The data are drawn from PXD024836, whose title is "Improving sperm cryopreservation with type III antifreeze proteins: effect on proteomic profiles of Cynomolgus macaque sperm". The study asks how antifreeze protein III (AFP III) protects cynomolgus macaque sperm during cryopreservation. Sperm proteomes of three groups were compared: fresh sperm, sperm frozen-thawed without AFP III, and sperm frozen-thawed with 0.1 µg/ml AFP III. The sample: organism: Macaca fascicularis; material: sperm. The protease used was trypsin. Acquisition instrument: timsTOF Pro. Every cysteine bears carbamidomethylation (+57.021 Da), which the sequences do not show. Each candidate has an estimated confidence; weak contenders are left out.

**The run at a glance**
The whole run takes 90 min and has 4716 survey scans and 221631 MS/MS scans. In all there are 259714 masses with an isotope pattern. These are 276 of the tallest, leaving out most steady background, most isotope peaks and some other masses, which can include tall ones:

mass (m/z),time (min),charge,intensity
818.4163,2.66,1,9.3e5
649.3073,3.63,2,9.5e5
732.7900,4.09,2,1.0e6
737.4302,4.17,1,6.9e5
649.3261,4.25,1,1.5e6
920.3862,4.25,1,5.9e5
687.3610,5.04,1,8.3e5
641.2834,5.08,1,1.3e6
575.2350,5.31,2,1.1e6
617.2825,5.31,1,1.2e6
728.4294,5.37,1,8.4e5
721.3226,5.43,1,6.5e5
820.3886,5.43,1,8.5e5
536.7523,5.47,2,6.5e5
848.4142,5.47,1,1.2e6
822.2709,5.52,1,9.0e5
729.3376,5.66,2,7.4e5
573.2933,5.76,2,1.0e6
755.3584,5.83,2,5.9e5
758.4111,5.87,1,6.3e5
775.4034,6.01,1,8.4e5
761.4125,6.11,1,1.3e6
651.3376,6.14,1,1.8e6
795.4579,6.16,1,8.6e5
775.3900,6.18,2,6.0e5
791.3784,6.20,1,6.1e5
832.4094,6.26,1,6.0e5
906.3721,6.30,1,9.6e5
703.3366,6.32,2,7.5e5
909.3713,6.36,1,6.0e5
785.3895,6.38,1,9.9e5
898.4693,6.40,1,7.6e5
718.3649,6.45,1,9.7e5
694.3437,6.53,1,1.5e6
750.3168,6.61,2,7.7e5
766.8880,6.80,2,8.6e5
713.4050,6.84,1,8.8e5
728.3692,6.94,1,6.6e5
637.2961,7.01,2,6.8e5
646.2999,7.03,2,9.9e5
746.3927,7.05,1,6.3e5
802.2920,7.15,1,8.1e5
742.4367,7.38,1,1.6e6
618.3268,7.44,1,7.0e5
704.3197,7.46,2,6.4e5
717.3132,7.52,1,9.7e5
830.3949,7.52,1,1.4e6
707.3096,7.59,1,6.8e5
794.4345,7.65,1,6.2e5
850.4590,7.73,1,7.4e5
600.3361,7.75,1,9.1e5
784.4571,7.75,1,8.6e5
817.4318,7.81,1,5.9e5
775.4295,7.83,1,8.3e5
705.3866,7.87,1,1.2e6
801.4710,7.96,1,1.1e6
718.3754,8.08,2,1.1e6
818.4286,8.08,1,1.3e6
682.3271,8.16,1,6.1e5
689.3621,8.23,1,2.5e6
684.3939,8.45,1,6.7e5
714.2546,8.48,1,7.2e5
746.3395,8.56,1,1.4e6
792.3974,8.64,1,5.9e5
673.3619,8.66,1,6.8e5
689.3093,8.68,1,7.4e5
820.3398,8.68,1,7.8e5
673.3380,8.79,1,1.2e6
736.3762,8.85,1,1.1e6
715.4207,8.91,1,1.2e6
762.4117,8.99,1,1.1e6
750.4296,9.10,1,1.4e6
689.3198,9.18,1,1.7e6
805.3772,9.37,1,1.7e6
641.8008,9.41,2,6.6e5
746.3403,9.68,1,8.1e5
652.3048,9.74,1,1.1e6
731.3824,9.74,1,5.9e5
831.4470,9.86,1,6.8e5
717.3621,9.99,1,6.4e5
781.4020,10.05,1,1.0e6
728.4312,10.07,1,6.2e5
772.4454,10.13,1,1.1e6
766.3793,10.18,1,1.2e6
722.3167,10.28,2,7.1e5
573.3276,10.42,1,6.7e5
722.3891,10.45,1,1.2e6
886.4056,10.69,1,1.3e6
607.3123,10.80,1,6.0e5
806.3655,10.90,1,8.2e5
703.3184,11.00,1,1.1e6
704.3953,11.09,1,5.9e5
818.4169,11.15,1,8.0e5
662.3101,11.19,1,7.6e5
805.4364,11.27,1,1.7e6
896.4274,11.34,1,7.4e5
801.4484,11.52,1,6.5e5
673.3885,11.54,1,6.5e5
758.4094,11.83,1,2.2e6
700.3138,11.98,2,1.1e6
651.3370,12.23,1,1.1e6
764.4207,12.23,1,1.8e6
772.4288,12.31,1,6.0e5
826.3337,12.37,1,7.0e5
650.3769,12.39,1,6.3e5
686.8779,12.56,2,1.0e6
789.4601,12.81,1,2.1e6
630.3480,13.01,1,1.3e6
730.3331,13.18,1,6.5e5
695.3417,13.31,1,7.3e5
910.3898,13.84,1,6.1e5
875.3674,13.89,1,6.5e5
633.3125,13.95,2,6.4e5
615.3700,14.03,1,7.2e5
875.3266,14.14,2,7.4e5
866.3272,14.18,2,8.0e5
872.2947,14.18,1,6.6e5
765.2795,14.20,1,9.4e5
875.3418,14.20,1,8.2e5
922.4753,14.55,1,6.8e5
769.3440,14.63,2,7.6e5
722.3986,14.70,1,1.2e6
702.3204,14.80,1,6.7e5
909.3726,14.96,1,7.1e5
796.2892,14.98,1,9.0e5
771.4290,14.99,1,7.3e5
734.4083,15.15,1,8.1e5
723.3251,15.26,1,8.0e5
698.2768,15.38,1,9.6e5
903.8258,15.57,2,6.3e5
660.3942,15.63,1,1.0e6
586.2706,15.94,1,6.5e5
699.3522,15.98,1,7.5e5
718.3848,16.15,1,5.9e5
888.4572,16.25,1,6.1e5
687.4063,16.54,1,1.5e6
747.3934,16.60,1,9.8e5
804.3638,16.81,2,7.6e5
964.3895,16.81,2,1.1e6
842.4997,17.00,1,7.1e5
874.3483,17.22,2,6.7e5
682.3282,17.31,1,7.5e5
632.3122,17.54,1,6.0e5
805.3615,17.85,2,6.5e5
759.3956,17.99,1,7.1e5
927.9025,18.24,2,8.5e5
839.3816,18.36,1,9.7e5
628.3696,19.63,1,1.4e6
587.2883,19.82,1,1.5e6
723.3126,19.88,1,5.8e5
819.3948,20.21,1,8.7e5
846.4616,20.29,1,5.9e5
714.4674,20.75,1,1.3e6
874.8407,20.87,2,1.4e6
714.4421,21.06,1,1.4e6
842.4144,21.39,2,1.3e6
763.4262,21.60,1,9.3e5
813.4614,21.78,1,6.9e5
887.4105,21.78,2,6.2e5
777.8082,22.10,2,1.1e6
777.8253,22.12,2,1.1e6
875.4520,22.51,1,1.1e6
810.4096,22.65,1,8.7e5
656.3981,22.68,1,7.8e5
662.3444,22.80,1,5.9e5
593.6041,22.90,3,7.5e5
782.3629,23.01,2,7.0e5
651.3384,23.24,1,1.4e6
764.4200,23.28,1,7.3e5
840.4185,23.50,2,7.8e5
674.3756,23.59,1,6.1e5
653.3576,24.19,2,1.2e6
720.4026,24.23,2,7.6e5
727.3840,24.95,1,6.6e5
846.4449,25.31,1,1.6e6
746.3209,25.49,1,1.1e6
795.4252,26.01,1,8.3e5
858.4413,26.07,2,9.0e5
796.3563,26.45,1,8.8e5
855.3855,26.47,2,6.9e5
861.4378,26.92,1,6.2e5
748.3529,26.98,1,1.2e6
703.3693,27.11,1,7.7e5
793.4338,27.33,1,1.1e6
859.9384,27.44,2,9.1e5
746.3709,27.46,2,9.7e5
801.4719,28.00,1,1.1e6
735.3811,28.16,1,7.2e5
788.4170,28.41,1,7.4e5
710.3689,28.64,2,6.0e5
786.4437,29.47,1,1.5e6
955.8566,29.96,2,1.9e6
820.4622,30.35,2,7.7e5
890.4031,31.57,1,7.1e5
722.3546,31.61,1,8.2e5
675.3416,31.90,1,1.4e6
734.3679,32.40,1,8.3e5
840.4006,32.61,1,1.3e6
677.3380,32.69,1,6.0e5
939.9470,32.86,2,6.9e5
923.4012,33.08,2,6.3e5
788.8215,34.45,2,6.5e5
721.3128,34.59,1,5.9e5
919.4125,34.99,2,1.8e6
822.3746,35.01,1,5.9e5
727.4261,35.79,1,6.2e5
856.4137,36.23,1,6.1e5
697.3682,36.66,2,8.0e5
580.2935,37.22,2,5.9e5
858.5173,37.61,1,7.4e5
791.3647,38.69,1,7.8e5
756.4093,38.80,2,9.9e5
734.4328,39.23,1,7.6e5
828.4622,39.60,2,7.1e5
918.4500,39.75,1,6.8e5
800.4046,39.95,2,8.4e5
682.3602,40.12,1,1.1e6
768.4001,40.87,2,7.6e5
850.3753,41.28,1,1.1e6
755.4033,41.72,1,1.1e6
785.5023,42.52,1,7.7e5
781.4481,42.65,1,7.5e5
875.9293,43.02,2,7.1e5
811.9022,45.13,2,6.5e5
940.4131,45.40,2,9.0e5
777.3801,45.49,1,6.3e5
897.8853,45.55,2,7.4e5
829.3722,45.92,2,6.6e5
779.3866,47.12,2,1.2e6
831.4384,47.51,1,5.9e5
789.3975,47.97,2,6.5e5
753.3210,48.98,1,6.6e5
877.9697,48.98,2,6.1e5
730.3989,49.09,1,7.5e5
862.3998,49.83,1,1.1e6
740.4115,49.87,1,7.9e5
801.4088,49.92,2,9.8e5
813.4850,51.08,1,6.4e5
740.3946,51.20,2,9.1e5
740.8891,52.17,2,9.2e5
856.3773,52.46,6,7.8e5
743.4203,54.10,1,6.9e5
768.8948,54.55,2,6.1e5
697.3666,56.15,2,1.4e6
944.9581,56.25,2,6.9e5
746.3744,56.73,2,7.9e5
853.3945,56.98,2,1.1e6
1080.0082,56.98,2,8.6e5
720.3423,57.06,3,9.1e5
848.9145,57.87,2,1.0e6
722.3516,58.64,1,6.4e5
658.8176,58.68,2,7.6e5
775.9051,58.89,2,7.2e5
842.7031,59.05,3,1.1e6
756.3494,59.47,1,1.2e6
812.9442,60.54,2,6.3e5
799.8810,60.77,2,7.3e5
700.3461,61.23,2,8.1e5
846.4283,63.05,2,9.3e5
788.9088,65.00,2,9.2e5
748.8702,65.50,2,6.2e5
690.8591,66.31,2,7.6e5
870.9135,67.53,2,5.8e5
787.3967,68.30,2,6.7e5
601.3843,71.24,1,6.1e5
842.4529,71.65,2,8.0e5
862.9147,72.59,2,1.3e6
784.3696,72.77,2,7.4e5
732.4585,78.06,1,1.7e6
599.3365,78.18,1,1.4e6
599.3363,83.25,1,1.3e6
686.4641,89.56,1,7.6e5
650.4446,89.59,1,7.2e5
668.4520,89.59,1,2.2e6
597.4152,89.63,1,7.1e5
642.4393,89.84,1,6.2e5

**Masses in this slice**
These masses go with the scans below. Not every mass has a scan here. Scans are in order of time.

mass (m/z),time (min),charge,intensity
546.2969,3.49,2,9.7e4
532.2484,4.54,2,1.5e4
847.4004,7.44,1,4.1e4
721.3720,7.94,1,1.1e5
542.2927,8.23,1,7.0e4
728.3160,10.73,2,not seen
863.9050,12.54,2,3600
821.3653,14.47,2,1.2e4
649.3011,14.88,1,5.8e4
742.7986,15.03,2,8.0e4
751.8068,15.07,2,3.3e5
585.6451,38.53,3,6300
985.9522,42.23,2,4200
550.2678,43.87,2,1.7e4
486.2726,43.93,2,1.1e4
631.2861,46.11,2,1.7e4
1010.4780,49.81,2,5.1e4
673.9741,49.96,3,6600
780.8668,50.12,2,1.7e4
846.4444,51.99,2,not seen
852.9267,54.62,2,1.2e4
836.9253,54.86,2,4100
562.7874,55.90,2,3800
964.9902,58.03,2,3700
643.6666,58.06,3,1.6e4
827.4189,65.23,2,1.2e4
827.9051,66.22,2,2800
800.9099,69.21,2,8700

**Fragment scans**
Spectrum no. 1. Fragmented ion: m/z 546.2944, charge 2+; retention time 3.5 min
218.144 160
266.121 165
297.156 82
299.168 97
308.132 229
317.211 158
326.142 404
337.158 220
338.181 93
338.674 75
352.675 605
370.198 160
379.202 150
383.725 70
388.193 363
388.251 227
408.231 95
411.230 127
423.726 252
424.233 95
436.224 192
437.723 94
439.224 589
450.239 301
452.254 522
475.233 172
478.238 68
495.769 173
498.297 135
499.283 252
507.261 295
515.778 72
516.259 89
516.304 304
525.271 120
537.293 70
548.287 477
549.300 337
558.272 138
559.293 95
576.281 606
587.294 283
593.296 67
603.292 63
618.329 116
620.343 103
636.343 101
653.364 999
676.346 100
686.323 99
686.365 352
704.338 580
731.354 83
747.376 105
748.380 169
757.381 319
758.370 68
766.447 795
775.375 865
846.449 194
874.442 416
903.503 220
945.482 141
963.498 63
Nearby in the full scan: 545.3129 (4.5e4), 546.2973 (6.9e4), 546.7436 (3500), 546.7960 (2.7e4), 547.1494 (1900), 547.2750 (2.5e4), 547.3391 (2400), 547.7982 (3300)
Possible sequences:
#1 TSHLHQAVAK	0.99
Fragment matches: y2 +AK at 218.144, y3 +V at 317.211, y4 +A at 388.251, y5 +Q at 516.304, y6 +H at 653.364, y7 +L at 766.447, y7²⁺ at 383.725, y8 +H at 903.503, y8²⁺ at 452.254, y9²⁺ +S at 495.769, b3 +TSH at 326.142, b4 +L at 439.224, b5 +H at 576.281, b6 +Q at 704.338, b6²⁺ at 352.675, b7 +A at 775.375, b7²⁺ at 388.193, b8 +V at 874.442, b8²⁺ at 437.723, b9 +A at 945.482, y5-NH3 at 499.283, y6-NH3 at 636.343, b3-H2O at 308.132, b5-H2O at 558.272, b6-H2O at 686.323, a4 at 411.230, a5 at 548.287, a6 at 676.346, a7 at 747.376, a8 at 846.449, prec-H2O²⁺ at 537.293, HQ internal at 266.121, QAV internal at 299.168, HQA internal at 337.158, SHL internal at 338.181, LHQ internal at 379.202, HQAV internal at 436.224, LHQA internal at 450.239, SHLH internal at 475.233, HLHQ internal at 516.259

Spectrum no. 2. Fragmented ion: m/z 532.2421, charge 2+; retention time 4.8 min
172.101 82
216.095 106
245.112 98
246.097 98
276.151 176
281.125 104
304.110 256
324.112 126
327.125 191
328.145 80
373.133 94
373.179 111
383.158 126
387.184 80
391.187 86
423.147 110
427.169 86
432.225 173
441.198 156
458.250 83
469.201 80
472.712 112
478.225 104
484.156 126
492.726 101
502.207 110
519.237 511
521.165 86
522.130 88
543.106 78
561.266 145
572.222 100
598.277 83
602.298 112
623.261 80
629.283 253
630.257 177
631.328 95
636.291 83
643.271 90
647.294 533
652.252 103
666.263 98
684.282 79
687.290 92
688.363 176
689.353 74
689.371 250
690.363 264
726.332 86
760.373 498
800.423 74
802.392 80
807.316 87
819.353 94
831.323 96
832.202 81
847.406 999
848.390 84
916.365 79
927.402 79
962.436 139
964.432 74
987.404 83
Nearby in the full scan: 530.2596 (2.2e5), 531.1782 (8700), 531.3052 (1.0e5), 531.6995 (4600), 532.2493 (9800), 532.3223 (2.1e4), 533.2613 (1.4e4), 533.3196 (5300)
Possible sequences:
#1 TDSLQNEEK	0.99
Fragment matches: y2 +EK at 276.151, y4 +NE at 519.237, y5 +Q at 647.294, y6 +L at 760.373, y7 +S at 847.406, y8 +D at 962.436, b3 +TDS at 304.110, y3-H2O at 387.184, y4-NH3 at 502.207, y5-H2O at 629.283, y5-NH3 at 630.257, y8-H2O²⁺ at 472.712, NEE internal at 373.133

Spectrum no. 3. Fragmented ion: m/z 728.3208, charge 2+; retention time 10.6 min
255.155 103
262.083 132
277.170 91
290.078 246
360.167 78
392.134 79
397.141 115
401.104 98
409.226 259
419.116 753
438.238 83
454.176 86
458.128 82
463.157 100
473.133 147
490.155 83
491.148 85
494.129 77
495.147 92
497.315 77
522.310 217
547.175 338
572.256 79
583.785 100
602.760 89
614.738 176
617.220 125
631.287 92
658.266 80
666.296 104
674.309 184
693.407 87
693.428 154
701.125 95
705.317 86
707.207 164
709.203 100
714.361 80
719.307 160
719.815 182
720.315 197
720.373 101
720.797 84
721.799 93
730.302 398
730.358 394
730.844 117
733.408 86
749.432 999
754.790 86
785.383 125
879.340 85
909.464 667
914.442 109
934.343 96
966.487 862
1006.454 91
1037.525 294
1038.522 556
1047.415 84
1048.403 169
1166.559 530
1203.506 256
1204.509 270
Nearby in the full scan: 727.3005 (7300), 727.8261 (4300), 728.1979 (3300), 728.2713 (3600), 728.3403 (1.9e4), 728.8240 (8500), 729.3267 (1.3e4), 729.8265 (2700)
Possible sequences:
#1 CEEAGCGGLLRPH	0.99
Fragment matches: y3 +RPH at 409.226, y4 +L at 522.310, y7 +GGL at 749.432, y8 +C at 909.464, y9 +G at 966.487, y10 +A at 1037.525, y11 +E at 1166.559, y11²⁺ at 583.785, b2 +CE at 290.078, b3 +E at 419.116, b4 +A at 490.155, b5 +G at 547.175, b6 +C at 707.207, b9 +GGL at 934.343, b10 +L at 1047.415, b11 +R at 1203.506, b3-H2O at 401.104, a2 at 262.083, prec-H2O²⁺ at 719.307, prec-NH3²⁺ at 719.815, prec-NH3²⁺ isotope at 720.315, b11 isotope at 1204.509

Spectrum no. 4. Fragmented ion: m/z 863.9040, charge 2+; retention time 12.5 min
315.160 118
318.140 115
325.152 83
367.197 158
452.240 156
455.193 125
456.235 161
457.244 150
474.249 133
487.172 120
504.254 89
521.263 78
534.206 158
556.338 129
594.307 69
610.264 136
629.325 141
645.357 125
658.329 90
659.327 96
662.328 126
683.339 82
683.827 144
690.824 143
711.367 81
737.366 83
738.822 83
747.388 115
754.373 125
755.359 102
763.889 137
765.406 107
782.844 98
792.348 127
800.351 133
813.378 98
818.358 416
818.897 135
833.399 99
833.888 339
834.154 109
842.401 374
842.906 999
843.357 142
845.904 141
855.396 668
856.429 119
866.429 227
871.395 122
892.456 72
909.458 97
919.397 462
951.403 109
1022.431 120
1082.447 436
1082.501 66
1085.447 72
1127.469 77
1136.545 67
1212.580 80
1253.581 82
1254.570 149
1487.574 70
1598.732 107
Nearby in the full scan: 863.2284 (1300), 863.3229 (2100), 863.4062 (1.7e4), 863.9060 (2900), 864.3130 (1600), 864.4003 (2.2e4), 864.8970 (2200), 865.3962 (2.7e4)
Possible sequences:
#1 TGTTLK(+43.01)YTCHPGYGK	0.90
Fragment matches: y3 +YGK at 367.197, y5 +PG at 521.263, y6 +H at 658.329, y7 +C at 818.358, y8 +T at 919.397, y9 +Y at 1082.447, y10 +K(+43.01) at 1253.581, y11²⁺ +L at 683.827, y14²⁺ +GTT at 813.378, b5 at 474.249, b6 +K(+43.01) at 645.357, b8 +YT at 909.458, y5-NH3 at 504.254, b5-H2O at 456.235, b8-NH3 at 892.456, prec-NH3²⁺ at 855.396, PGY internal at 318.140

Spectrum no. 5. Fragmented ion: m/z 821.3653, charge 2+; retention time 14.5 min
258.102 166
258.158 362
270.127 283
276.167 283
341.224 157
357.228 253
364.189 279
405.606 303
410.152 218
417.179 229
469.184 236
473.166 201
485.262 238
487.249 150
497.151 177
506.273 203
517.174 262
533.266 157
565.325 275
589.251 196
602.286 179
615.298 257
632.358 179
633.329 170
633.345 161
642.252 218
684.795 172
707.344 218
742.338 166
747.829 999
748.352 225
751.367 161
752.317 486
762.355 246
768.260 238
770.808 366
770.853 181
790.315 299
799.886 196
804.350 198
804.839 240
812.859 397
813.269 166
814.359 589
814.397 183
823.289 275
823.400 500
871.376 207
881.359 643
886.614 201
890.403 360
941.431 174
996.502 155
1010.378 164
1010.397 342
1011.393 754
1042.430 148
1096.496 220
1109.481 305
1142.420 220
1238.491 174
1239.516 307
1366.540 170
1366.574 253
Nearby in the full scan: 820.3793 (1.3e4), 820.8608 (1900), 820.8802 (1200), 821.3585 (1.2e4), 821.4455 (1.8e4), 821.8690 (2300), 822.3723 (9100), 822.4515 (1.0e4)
Possible sequences:
#1 FKQEVEEMEESTR	0.99
Fragment matches: y6 at 752.317, y7 +E at 881.359, y8 +E at 1010.397, y9 +V at 1109.481, y10 +E at 1238.491, y12²⁺ +KQ at 747.829, b2 +FK at 276.167, b4 +QE at 533.266, b7 +VEE at 890.403, b11 at 1366.574, b2-H2O at 258.158, b5-NH3 at 615.298, prec-NH3²⁺ at 812.859

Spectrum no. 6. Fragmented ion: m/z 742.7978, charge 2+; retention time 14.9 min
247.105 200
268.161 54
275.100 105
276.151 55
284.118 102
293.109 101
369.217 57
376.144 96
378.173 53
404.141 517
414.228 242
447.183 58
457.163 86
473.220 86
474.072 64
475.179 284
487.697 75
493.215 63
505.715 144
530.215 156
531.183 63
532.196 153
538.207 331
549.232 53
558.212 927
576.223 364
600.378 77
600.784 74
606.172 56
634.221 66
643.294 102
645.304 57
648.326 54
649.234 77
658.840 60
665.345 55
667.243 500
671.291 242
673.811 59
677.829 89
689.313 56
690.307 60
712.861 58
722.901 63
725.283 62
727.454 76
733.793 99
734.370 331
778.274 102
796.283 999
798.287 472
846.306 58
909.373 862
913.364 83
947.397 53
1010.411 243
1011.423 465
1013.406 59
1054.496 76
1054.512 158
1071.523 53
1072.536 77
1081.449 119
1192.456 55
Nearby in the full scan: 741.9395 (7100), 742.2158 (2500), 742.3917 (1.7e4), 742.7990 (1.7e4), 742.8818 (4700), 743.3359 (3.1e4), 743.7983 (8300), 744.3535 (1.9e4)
Possible sequences:
#1 (-18.01)-EYEATLEECCAK	0.75
#2 another sequence or form	0.25
Fragment matches: y3 +CAK at 378.173, y4 +C at 538.207, y5 +E at 667.243, y6 +E at 796.283, y7 +L at 909.373, y8 +T at 1010.411, y8²⁺ at 505.715, y9 +A at 1081.449, b2 +(-18.01)-EY at 275.100, b3 +E at 404.141, b4 +A at 475.179, b5 +T at 576.223, b6 +L at 689.313, b8 +EE at 947.397, y5-H2O at 649.234, y6-H2O at 778.274, b4-H2O at 457.163, b5-H2O at 558.212, b6-H2O at 671.291, a2 at 247.105, a3 at 376.144, a4 at 447.183, prec-H2O²⁺ at 733.793, YE internal at 293.109, TLEE internal at 473.220

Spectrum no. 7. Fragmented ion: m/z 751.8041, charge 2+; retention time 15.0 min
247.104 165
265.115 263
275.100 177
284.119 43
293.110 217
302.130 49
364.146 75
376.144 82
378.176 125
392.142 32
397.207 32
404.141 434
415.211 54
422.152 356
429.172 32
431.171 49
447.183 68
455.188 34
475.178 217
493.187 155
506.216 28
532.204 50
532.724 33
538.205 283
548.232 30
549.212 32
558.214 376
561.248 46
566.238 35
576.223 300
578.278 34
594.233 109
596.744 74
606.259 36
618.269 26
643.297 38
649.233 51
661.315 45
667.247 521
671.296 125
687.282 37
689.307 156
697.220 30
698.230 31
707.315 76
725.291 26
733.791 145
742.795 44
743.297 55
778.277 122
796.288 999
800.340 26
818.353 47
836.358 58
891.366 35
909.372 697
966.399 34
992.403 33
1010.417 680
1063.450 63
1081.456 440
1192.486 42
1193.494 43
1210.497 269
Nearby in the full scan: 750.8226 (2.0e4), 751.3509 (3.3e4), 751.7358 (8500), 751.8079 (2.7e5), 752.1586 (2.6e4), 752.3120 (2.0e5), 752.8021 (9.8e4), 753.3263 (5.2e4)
Possible sequences:
#1 EYEATLEECCAK	0.99
Fragment matches: y3 +CAK at 378.176, y4 +C at 538.205, y5 +E at 667.247, y6 +E at 796.288, y7 +L at 909.372, y7²⁺ at 455.188, y8 +T at 1010.417, y9 +A at 1081.456, y10 +E at 1210.497, y11²⁺ +Y at 687.282, b2 +EY at 293.110, b3 +E at 422.152, b4 +A at 493.187, b5 +T at 594.233, b6 +L at 707.315, b7 +E at 836.358, y5-H2O at 649.233, y6-H2O at 778.277, y7-H2O at 891.366, y8-H2O at 992.403, y9-H2O at 1063.450, y10-H2O at 1192.486, y10-H2O²⁺ at 596.744, b2-H2O at 275.100, b3-H2O at 404.141, b4-H2O at 475.178, b5-H2O at 576.223, b6-H2O at 689.307, b7-H2O at 818.353, a2 at 265.115, a5 at 566.238, prec-H2O²⁺ at 742.795, EAT-H2O internal at 284.119, EAT internal at 302.130, YEA internal at 364.146, EATL internal at 415.211, LEEC internal at 532.204, prec-H2O²⁺ isotope at 743.297, y10-H2O isotope at 1193.494

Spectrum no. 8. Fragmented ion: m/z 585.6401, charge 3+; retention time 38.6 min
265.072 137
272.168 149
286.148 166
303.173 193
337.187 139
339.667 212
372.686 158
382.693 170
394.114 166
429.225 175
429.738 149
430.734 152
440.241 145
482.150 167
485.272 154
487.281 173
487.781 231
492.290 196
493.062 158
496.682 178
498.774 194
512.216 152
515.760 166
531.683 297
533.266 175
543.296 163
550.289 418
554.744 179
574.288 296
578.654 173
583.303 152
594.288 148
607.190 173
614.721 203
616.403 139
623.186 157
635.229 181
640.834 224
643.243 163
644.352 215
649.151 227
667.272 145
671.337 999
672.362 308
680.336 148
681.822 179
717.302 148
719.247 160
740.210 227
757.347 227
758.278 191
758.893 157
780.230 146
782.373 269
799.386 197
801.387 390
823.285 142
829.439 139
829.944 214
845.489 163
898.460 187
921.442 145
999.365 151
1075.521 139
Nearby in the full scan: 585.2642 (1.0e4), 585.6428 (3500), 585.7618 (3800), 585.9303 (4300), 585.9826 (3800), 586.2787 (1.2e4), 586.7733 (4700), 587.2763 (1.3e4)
Possible sequences:
#1 PPGAVQHGLVQPGVDQR	0.90
Fragment matches: y2 +QR at 303.173, y5 +GVD at 574.288, y6 +P at 671.337, y7 +Q at 799.386, y8 +V at 898.460, y16²⁺ at 829.439, b6 at 550.289, b8²⁺ +HG at 372.686, b9²⁺ +L at 429.225, y2-NH3 at 286.148, y7-NH3 at 782.373, b6-NH3 at 533.266, y16²⁺ isotope at 829.944

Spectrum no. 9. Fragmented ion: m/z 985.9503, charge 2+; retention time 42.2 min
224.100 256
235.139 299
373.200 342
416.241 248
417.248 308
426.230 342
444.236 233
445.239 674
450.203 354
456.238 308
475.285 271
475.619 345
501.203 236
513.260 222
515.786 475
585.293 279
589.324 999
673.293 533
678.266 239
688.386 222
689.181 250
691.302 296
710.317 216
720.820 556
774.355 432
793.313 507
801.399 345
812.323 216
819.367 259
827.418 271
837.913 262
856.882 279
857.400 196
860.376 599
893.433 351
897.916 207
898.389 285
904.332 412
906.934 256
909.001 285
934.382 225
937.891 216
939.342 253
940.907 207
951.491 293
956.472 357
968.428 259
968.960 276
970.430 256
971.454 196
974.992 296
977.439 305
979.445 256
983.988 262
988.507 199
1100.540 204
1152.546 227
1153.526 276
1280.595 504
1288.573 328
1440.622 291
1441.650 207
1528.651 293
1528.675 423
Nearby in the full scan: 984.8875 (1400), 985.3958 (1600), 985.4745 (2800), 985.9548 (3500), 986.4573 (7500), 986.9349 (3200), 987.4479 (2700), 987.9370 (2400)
Possible sequences:
#1 GTTLASCQDSDFVNSQIK	0.90
Fragment matches: y4 at 475.285, y5 +N at 589.324, y6 +V at 688.386, y10 at 1152.546, y11 +Q at 1280.595, y12 +C at 1440.622, y12²⁺ at 720.820, y16²⁺ at 906.934, b4 at 373.200, b5 +A at 444.236, b7 +SC at 691.302, b8 +Q at 819.367, b9 +D at 934.382, y16-H2O²⁺ at 897.916, y16-NH3²⁺ at 898.389, b5-H2O at 426.230, b6-H2O at 513.260, b7-H2O at 673.293, prec-NH3²⁺ at 977.439

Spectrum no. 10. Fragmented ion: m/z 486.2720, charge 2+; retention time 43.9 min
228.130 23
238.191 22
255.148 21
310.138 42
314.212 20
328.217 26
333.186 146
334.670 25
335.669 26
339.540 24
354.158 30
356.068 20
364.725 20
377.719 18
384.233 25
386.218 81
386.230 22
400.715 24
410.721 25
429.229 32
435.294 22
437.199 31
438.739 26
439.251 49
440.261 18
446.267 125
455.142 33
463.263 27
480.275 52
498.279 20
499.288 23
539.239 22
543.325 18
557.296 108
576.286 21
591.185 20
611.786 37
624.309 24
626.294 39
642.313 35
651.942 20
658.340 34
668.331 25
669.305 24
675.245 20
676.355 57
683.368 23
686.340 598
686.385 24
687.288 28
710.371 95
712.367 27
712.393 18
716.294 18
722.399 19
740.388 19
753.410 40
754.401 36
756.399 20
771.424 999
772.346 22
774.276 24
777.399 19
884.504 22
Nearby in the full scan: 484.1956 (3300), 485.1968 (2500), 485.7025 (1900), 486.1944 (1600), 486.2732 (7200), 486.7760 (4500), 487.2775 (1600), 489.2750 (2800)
Possible sequences:
#1 SILTE(-18.01)LTGR	0.60
#2 SILT(-18.01)ELTGR	0.15
#3 another sequence or form	0.25
Fragment matches (top candidate): y3 +TGR at 333.186, y4 +L at 446.267, y5 +E(-18.01) at 557.296, y6 +T at 658.340, y7 +L at 771.424, y7²⁺ at 386.218, y8 +I at 884.504, b3 +SIL at 314.212, y7-H2O at 753.410, y7-NH3 at 754.401, b7-H2O at 722.399, ILT internal at 328.217, ILTE(-18.01) internal at 439.251

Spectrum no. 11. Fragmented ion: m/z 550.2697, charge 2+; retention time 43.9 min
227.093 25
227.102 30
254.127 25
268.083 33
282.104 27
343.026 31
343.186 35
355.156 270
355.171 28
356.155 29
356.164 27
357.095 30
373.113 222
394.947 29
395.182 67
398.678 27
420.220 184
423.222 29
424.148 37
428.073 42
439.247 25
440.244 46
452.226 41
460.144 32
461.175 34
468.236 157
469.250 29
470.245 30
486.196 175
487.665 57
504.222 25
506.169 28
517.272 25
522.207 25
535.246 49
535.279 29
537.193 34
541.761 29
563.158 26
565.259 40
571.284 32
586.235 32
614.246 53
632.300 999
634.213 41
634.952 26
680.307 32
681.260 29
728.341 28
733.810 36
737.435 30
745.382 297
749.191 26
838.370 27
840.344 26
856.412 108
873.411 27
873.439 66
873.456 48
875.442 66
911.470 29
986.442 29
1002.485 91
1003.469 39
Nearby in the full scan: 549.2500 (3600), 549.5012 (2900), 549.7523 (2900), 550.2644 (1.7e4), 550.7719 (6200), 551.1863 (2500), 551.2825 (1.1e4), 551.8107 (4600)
Possible sequences:
#1 PEQLPDCLK	0.99
Fragment matches: y3 +CLK at 420.220, y4 +D at 535.246, y5 +P at 632.300, y6 +L at 745.382, y7 +Q at 873.439, y8 +E at 1002.485, b2 +PE at 227.102, b3 +Q at 355.156, b4 +L at 468.236, b6 +PD at 680.307, b7 +C at 840.344, y7-NH3 at 856.412, a4 at 440.244, prec-NH3²⁺ at 541.761, PDC internal at 373.113, LPDC internal at 486.196

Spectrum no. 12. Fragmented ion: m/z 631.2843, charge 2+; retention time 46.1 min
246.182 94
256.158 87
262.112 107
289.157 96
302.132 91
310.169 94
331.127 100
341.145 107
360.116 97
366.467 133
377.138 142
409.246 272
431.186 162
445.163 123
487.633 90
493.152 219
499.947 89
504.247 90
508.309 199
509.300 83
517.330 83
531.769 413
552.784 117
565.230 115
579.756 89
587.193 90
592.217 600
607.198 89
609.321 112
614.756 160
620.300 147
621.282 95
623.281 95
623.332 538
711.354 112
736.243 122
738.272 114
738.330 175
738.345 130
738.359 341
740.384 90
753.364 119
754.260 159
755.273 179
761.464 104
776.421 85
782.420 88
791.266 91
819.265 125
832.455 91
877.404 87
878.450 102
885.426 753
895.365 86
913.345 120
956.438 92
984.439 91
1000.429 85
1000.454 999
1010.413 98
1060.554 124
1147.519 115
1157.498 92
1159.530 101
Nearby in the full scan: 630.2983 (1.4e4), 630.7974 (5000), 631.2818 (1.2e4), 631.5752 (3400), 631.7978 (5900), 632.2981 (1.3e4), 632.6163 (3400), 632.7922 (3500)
Possible sequences:
#1 NFDFDDVYVK	0.99
Fragment matches: y2 +VK at 246.182, y3 +Y at 409.246, y4 +V at 508.309, y5 +D at 623.332, y6 +D at 738.359, y7 +F at 885.426, y8 +D at 1000.454, y9 +F at 1147.519, b2 +NF at 262.112, b3 +D at 377.138, b6 +FDD at 754.260, b3-NH3 at 360.116, b6-H2O at 736.243, DFDD internal at 493.152

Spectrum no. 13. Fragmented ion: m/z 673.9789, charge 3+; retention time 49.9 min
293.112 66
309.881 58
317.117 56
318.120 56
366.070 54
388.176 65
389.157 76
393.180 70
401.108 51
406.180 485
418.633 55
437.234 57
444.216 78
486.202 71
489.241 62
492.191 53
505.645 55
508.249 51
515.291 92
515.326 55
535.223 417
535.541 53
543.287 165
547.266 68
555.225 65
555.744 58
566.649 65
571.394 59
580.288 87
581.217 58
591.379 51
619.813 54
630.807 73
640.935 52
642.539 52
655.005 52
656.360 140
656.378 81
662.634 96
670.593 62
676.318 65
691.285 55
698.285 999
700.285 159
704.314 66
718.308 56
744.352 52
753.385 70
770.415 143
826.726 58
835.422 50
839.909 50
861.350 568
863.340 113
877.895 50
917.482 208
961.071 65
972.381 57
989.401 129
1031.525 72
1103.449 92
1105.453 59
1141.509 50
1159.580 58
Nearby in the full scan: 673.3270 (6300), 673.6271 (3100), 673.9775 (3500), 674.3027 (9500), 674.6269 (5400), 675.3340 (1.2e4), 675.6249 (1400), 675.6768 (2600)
Possible sequences:
#1 KWEVLNFNQYYEACR	0.99
Fragment matches: y3 +ACR at 406.180, y4 +E at 535.223, y5 +Y at 698.285, y6 +Y at 861.350, y7 +Q at 989.401, y8 +N at 1103.449, b3 +KWE at 444.216, b4 +V at 543.287, b5 +L at 656.378, b6 +N at 770.415, b7 +F at 917.482, b8 +N at 1031.525, b9 +Q at 1159.580, b9²⁺ at 580.288, y2-NH3 at 318.120, y3-NH3 at 389.157, y7-NH3 at 972.381, y7-H2O²⁺ at 486.202, b6-NH3 at 753.385, a4 at 515.291, YE internal at 293.112, LNFN internal at 489.241

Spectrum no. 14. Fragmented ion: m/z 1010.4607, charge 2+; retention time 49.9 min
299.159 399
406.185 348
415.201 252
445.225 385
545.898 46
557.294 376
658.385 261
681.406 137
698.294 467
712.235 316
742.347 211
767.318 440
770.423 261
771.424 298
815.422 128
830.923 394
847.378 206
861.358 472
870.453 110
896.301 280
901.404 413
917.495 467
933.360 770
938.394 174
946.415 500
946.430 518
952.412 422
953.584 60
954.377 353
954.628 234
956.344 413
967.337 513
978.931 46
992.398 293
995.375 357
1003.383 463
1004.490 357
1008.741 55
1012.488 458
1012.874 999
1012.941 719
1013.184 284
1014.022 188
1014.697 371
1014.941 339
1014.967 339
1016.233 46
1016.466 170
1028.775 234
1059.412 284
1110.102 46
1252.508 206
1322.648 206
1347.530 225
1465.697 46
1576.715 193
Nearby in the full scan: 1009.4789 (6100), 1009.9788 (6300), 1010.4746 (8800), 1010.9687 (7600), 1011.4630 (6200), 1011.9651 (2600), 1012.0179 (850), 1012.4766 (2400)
Same neutral mass as scan 13, in a different charge state and at about the same time. Shared peaks include scan 13's b6, b7, y3, y5 and y6.
Possible sequences:
#1 KWEVLNFNQYYEACR	0.99
Fragment matches: y3 +ACR at 406.185, y5 +YE at 698.294, y6 +Y at 861.358, y12 at 1576.715, y14²⁺ +WE at 946.430, b6 at 770.423, b7 +F at 917.495, b10 +NQY at 1322.648, y10-NH3 at 1347.530

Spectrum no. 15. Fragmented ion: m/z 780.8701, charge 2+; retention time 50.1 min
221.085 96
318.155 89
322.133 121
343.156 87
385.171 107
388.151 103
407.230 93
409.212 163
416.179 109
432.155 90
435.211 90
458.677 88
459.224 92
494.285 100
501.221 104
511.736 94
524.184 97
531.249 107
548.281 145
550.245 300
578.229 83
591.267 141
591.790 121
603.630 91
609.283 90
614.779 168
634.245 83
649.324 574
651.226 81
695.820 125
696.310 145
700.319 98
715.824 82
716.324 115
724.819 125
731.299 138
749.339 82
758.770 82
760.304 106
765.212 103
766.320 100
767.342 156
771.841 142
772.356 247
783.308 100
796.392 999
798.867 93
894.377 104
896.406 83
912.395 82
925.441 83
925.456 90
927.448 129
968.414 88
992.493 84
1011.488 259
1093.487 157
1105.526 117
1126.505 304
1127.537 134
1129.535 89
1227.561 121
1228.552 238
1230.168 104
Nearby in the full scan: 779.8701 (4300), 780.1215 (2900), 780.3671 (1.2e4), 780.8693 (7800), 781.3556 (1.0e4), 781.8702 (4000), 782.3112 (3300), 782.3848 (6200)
Possible sequences:
#1 LGYTDSQFTELMR	0.90
Fragment matches: y4 at 548.281, y5 +T at 649.324, y6 +F at 796.392, y8 +SQ at 1011.488, y9 +D at 1126.505, y10 +T at 1227.561, y11²⁺ +Y at 695.820, b4 at 435.211, b5 +D at 550.245, b8 +SQF at 912.395, y4-NH3 at 531.249, y12-NH3²⁺ at 715.824, b8-H2O at 894.377, prec-NH3²⁺ at 772.356, y12-NH3²⁺ isotope at 716.324

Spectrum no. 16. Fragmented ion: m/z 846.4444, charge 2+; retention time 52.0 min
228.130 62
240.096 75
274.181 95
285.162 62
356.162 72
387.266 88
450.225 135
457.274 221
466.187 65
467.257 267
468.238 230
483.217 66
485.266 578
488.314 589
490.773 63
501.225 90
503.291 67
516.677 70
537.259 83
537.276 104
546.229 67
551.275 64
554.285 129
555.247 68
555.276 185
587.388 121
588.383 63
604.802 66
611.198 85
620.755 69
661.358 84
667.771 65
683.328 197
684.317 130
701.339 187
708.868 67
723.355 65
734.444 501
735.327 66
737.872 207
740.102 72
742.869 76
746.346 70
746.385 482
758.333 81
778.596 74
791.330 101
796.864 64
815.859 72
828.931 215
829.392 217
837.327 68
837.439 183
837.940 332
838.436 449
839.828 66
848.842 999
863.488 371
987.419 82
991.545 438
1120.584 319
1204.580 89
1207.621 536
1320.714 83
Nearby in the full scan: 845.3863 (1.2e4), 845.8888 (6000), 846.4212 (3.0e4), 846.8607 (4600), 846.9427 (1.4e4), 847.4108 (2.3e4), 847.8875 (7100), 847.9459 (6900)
Possible sequences:
#1 TVGNLSEQEFVTIVR	0.99
Fragment matches: y2 +VR at 274.181, y3 +I at 387.266, y4 +T at 488.314, y5 +V at 587.388, y6 +F at 734.444, y7 +E at 863.488, y8 +Q at 991.545, y9 +E at 1120.584, y10 +S at 1207.621, y11 +L at 1320.714, y13²⁺ +GN at 746.385, b5 at 485.266, b7 +SE at 701.339, b8 +Q at 829.392, b11 +EFV at 1204.580, y12-H2O²⁺ at 708.868, y13-NH3²⁺ at 737.872, b5-H2O at 467.257, b5-NH3 at 468.238, b6-H2O at 554.285, b6-NH3 at 555.276, b7-H2O at 683.328, b7-NH3 at 684.317, a5 at 457.274, prec-H2O²⁺ at 837.439, prec-NH3²⁺ at 837.940, NL internal at 228.130, prec-NH3²⁺ isotope at 838.436

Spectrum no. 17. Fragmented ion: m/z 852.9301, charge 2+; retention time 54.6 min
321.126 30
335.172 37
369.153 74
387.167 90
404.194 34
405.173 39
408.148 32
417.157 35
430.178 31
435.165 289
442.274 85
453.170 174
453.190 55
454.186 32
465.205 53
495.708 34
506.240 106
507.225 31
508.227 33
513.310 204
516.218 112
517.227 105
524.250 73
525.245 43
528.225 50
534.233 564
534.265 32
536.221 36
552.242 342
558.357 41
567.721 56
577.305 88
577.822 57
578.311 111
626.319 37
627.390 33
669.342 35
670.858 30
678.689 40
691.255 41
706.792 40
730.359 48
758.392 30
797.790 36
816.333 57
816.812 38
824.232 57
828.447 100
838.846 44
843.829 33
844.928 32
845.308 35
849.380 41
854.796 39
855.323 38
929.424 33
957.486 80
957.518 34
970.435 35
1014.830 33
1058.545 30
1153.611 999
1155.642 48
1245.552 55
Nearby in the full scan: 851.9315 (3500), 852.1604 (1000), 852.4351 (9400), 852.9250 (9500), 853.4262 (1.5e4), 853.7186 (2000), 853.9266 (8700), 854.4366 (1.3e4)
Possible sequences:
#1 FSMSVPVESDIAPVAR	0.80
#2 another sequence or form	0.20
Fragment matches: y4 at 442.274, y5 +A at 513.310, y8 +SDI at 828.447, y9 +E at 957.486, y11 +PV at 1153.611, y11²⁺ at 577.305, b4 at 453.170, b5 +V at 552.242, b4-H2O at 435.165, b5-H2O at 534.233, b7-H2O at 730.359, b12-H2O at 1245.552, a5 at 524.250, SMSV internal at 405.173, PVESD internal at 528.225

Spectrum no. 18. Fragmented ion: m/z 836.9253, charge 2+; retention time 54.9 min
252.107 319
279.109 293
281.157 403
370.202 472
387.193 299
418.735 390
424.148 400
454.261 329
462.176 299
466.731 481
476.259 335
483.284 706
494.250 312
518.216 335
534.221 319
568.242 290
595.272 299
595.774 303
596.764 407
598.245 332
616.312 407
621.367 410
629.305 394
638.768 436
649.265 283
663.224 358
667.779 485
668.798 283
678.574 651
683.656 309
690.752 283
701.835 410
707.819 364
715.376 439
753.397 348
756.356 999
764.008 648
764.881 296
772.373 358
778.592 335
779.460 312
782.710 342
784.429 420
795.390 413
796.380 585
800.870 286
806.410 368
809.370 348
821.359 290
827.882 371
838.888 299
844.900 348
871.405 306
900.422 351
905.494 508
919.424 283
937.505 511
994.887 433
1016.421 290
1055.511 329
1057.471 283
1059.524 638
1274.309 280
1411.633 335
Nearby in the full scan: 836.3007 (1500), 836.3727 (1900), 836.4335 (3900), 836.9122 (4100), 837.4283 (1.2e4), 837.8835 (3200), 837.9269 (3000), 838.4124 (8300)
Possible sequences: unknown

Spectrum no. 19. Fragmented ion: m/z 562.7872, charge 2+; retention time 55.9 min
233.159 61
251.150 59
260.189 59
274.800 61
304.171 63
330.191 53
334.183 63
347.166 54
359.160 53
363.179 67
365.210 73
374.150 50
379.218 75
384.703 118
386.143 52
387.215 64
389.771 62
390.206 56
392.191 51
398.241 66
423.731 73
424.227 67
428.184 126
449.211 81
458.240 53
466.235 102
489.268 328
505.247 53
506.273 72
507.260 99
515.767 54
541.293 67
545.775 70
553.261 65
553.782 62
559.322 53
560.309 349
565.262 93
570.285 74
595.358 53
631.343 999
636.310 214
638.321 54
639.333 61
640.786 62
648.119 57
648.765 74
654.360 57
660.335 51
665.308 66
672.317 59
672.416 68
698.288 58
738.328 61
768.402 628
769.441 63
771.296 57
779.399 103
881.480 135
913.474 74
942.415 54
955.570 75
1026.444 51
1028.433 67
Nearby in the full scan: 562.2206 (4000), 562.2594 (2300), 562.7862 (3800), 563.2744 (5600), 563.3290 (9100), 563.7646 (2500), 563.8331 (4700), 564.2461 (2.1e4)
Possible sequences:
#1 DQLHAAVGASR	0.99
Fragment matches: y4 at 390.206, y5 +V at 489.268, y6 +A at 560.309, y7 +A at 631.343, y8 +H at 768.402, y8²⁺ at 384.703, y9 +L at 881.480, b5 at 565.262, b6 +A at 636.310, prec-H2O²⁺ at 553.782

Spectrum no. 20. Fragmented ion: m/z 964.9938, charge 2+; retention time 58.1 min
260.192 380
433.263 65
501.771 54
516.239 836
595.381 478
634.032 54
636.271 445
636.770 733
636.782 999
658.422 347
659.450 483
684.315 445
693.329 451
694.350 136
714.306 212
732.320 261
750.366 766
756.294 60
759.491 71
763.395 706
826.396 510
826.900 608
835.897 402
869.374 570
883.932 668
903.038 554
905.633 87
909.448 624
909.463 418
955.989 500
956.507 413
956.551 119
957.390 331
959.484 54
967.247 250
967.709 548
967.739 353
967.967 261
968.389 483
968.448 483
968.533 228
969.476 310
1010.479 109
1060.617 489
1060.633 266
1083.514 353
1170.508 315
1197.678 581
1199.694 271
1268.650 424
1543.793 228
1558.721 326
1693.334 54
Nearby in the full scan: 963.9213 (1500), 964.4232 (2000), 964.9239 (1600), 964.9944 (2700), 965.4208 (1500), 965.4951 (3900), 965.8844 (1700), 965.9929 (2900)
Possible sequences:
#1 ICIESEHSVDTLLATLK	0.90
Fragment matches: y2 +LK at 260.192, y7 at 759.491, y10 +SVD at 1060.633, y11 +H at 1197.678, b4 at 516.239, b6 +SE at 732.320, b7 +H at 869.374, b10 +SVD at 1170.508, b11²⁺ +T at 636.271, y9-NH3 at 956.551, y14-NH3²⁺ at 763.395, b6-H2O at 714.306, b15-H2O²⁺ at 826.396, prec-H2O²⁺ at 955.989, prec-NH3²⁺ at 956.507, b15-H2O²⁺ isotope at 826.900

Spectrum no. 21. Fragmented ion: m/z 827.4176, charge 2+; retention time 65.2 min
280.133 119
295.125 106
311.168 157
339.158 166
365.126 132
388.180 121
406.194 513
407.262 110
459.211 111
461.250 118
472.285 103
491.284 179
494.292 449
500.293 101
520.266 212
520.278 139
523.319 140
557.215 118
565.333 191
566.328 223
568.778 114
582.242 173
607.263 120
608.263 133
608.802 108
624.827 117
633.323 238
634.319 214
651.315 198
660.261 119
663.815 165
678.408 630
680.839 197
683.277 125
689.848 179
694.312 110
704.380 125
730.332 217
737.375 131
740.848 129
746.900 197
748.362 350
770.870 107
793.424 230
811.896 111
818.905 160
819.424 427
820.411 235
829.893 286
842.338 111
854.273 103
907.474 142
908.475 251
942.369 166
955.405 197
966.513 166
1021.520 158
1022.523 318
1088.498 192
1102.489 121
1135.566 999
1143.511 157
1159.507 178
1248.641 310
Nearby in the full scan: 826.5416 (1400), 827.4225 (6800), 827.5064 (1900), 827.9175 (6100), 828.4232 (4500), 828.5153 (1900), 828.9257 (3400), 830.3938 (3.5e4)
Possible sequences:
#1 YLELNNNDIASFLK	0.99
Fragment matches: y3 +FLK at 407.262, y4 +S at 494.292, y5 +A at 565.333, y6 +I at 678.408, y8 +ND at 907.474, y9 +N at 1021.520, y10 +N at 1135.566, y11 +L at 1248.641, y11²⁺ at 624.827, b3 +YLE at 406.194, b5 +LN at 633.323, y12-NH3²⁺ at 680.839, y13-NH3²⁺ at 737.375, b3-H2O at 388.180, b6-NH3 at 730.332, b10-NH3 at 1143.511, prec-NH3²⁺ at 818.905

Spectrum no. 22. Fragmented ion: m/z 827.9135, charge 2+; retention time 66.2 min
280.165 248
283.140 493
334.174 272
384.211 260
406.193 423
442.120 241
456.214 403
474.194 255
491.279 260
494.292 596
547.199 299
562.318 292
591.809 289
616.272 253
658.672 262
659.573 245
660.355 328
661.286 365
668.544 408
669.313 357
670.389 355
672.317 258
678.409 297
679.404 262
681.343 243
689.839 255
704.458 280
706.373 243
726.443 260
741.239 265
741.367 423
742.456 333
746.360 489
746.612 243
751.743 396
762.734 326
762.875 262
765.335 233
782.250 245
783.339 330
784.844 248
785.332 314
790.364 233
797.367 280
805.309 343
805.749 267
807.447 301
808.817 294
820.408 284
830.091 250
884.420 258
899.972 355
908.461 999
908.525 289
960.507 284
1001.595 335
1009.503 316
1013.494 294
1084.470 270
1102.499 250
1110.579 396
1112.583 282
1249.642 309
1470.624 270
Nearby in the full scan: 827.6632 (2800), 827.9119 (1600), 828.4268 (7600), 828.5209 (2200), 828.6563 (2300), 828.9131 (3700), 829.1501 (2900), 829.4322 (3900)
Against scan 21, this peptide measures about 0.99 Da heavier. Recurring here: scan 21's b3, y4 and y6. Shifted by that mass: scan 21's y8 to 908.461.
Possible sequences:
#1 YLELNNN(+0.98)DIASFLK	0.60
#2 another sequence or form	0.40
Fragment matches: y4 at 494.292, y6 +IA at 678.409, y8 +N(+0.98)D at 908.461, y12²⁺ at 689.839, b3 +YLE at 406.193

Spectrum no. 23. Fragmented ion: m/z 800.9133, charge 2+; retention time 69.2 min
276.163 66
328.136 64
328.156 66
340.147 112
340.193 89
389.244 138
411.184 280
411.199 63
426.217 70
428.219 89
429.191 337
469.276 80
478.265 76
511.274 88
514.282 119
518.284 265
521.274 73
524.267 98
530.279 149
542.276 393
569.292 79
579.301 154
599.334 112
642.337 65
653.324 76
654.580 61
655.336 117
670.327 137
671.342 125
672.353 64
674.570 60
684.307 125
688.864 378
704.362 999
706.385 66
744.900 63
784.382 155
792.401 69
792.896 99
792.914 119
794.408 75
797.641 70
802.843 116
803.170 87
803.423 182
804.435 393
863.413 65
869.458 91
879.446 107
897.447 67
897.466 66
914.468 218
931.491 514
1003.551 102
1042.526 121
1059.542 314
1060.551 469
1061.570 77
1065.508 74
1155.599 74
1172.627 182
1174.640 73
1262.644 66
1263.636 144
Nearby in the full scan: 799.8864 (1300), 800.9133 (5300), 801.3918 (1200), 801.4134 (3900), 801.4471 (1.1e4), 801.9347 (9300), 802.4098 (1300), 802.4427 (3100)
Possible sequences:
#1 ELDALQQVWEITR	0.99
Fragment matches: y2 +TR at 276.163, y3 +I at 389.244, y4 +E at 518.284, y5 +W at 704.362, y6 +V at 803.423, y7 +Q at 931.491, y8 +Q at 1059.542, y8²⁺ at 530.279, y9 +L at 1172.627, b4 at 429.191, b5 +L at 542.276, b6 +Q at 670.327, b8 +QV at 897.447, y7-NH3 at 914.468, y8-NH3 at 1042.526, y8-H2O²⁺ at 521.274, y9-NH3 at 1155.599, y11-NH3²⁺ at 671.342, b3-H2O at 340.147, b4-H2O at 411.184, b5-H2O at 524.267, b8-H2O at 879.446, a5 at 514.282, a6 at 642.337, a8 at 869.458, prec-NH3²⁺ at 792.401

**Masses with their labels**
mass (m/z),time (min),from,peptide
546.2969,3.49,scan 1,TSHLHQAVAK
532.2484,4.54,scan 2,TDSLQNEEK
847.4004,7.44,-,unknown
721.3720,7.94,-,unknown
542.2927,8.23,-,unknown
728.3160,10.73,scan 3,CEEAGCGGLLRPH
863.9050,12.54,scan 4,TGTTLK(+43.01)YTCHPGYGK
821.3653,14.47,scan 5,FKQEVEEMEESTR
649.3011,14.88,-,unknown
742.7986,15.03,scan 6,(-18.01)-EYEATLEECCAK (uncertain)
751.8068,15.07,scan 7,EYEATLEECCAK
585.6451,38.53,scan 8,PPGAVQHGLVQPGVDQR
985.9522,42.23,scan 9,GTTLASCQDSDFVNSQIK
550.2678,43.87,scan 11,PEQLPDCLK
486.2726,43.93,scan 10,SILTE(-18.01)LTGR (uncertain)
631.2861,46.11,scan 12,NFDFDDVYVK
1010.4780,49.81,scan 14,KWEVLNFNQYYEACR
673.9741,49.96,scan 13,KWEVLNFNQYYEACR
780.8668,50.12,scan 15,LGYTDSQFTELMR
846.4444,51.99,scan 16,TVGNLSEQEFVTIVR
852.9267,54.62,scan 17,FSMSVPVESDIAPVAR (uncertain)
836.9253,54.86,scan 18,unknown
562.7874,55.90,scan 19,DQLHAAVGASR
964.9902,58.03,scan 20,ICIESEHSVDTLLATLK
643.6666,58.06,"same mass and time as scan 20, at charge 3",ICIESEHSVDTLLATLK
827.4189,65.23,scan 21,YLELNNNDIASFLK
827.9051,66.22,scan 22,YLELNNN(+0.98)DIASFLK (uncertain)
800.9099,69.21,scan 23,ELDALQQVWEITR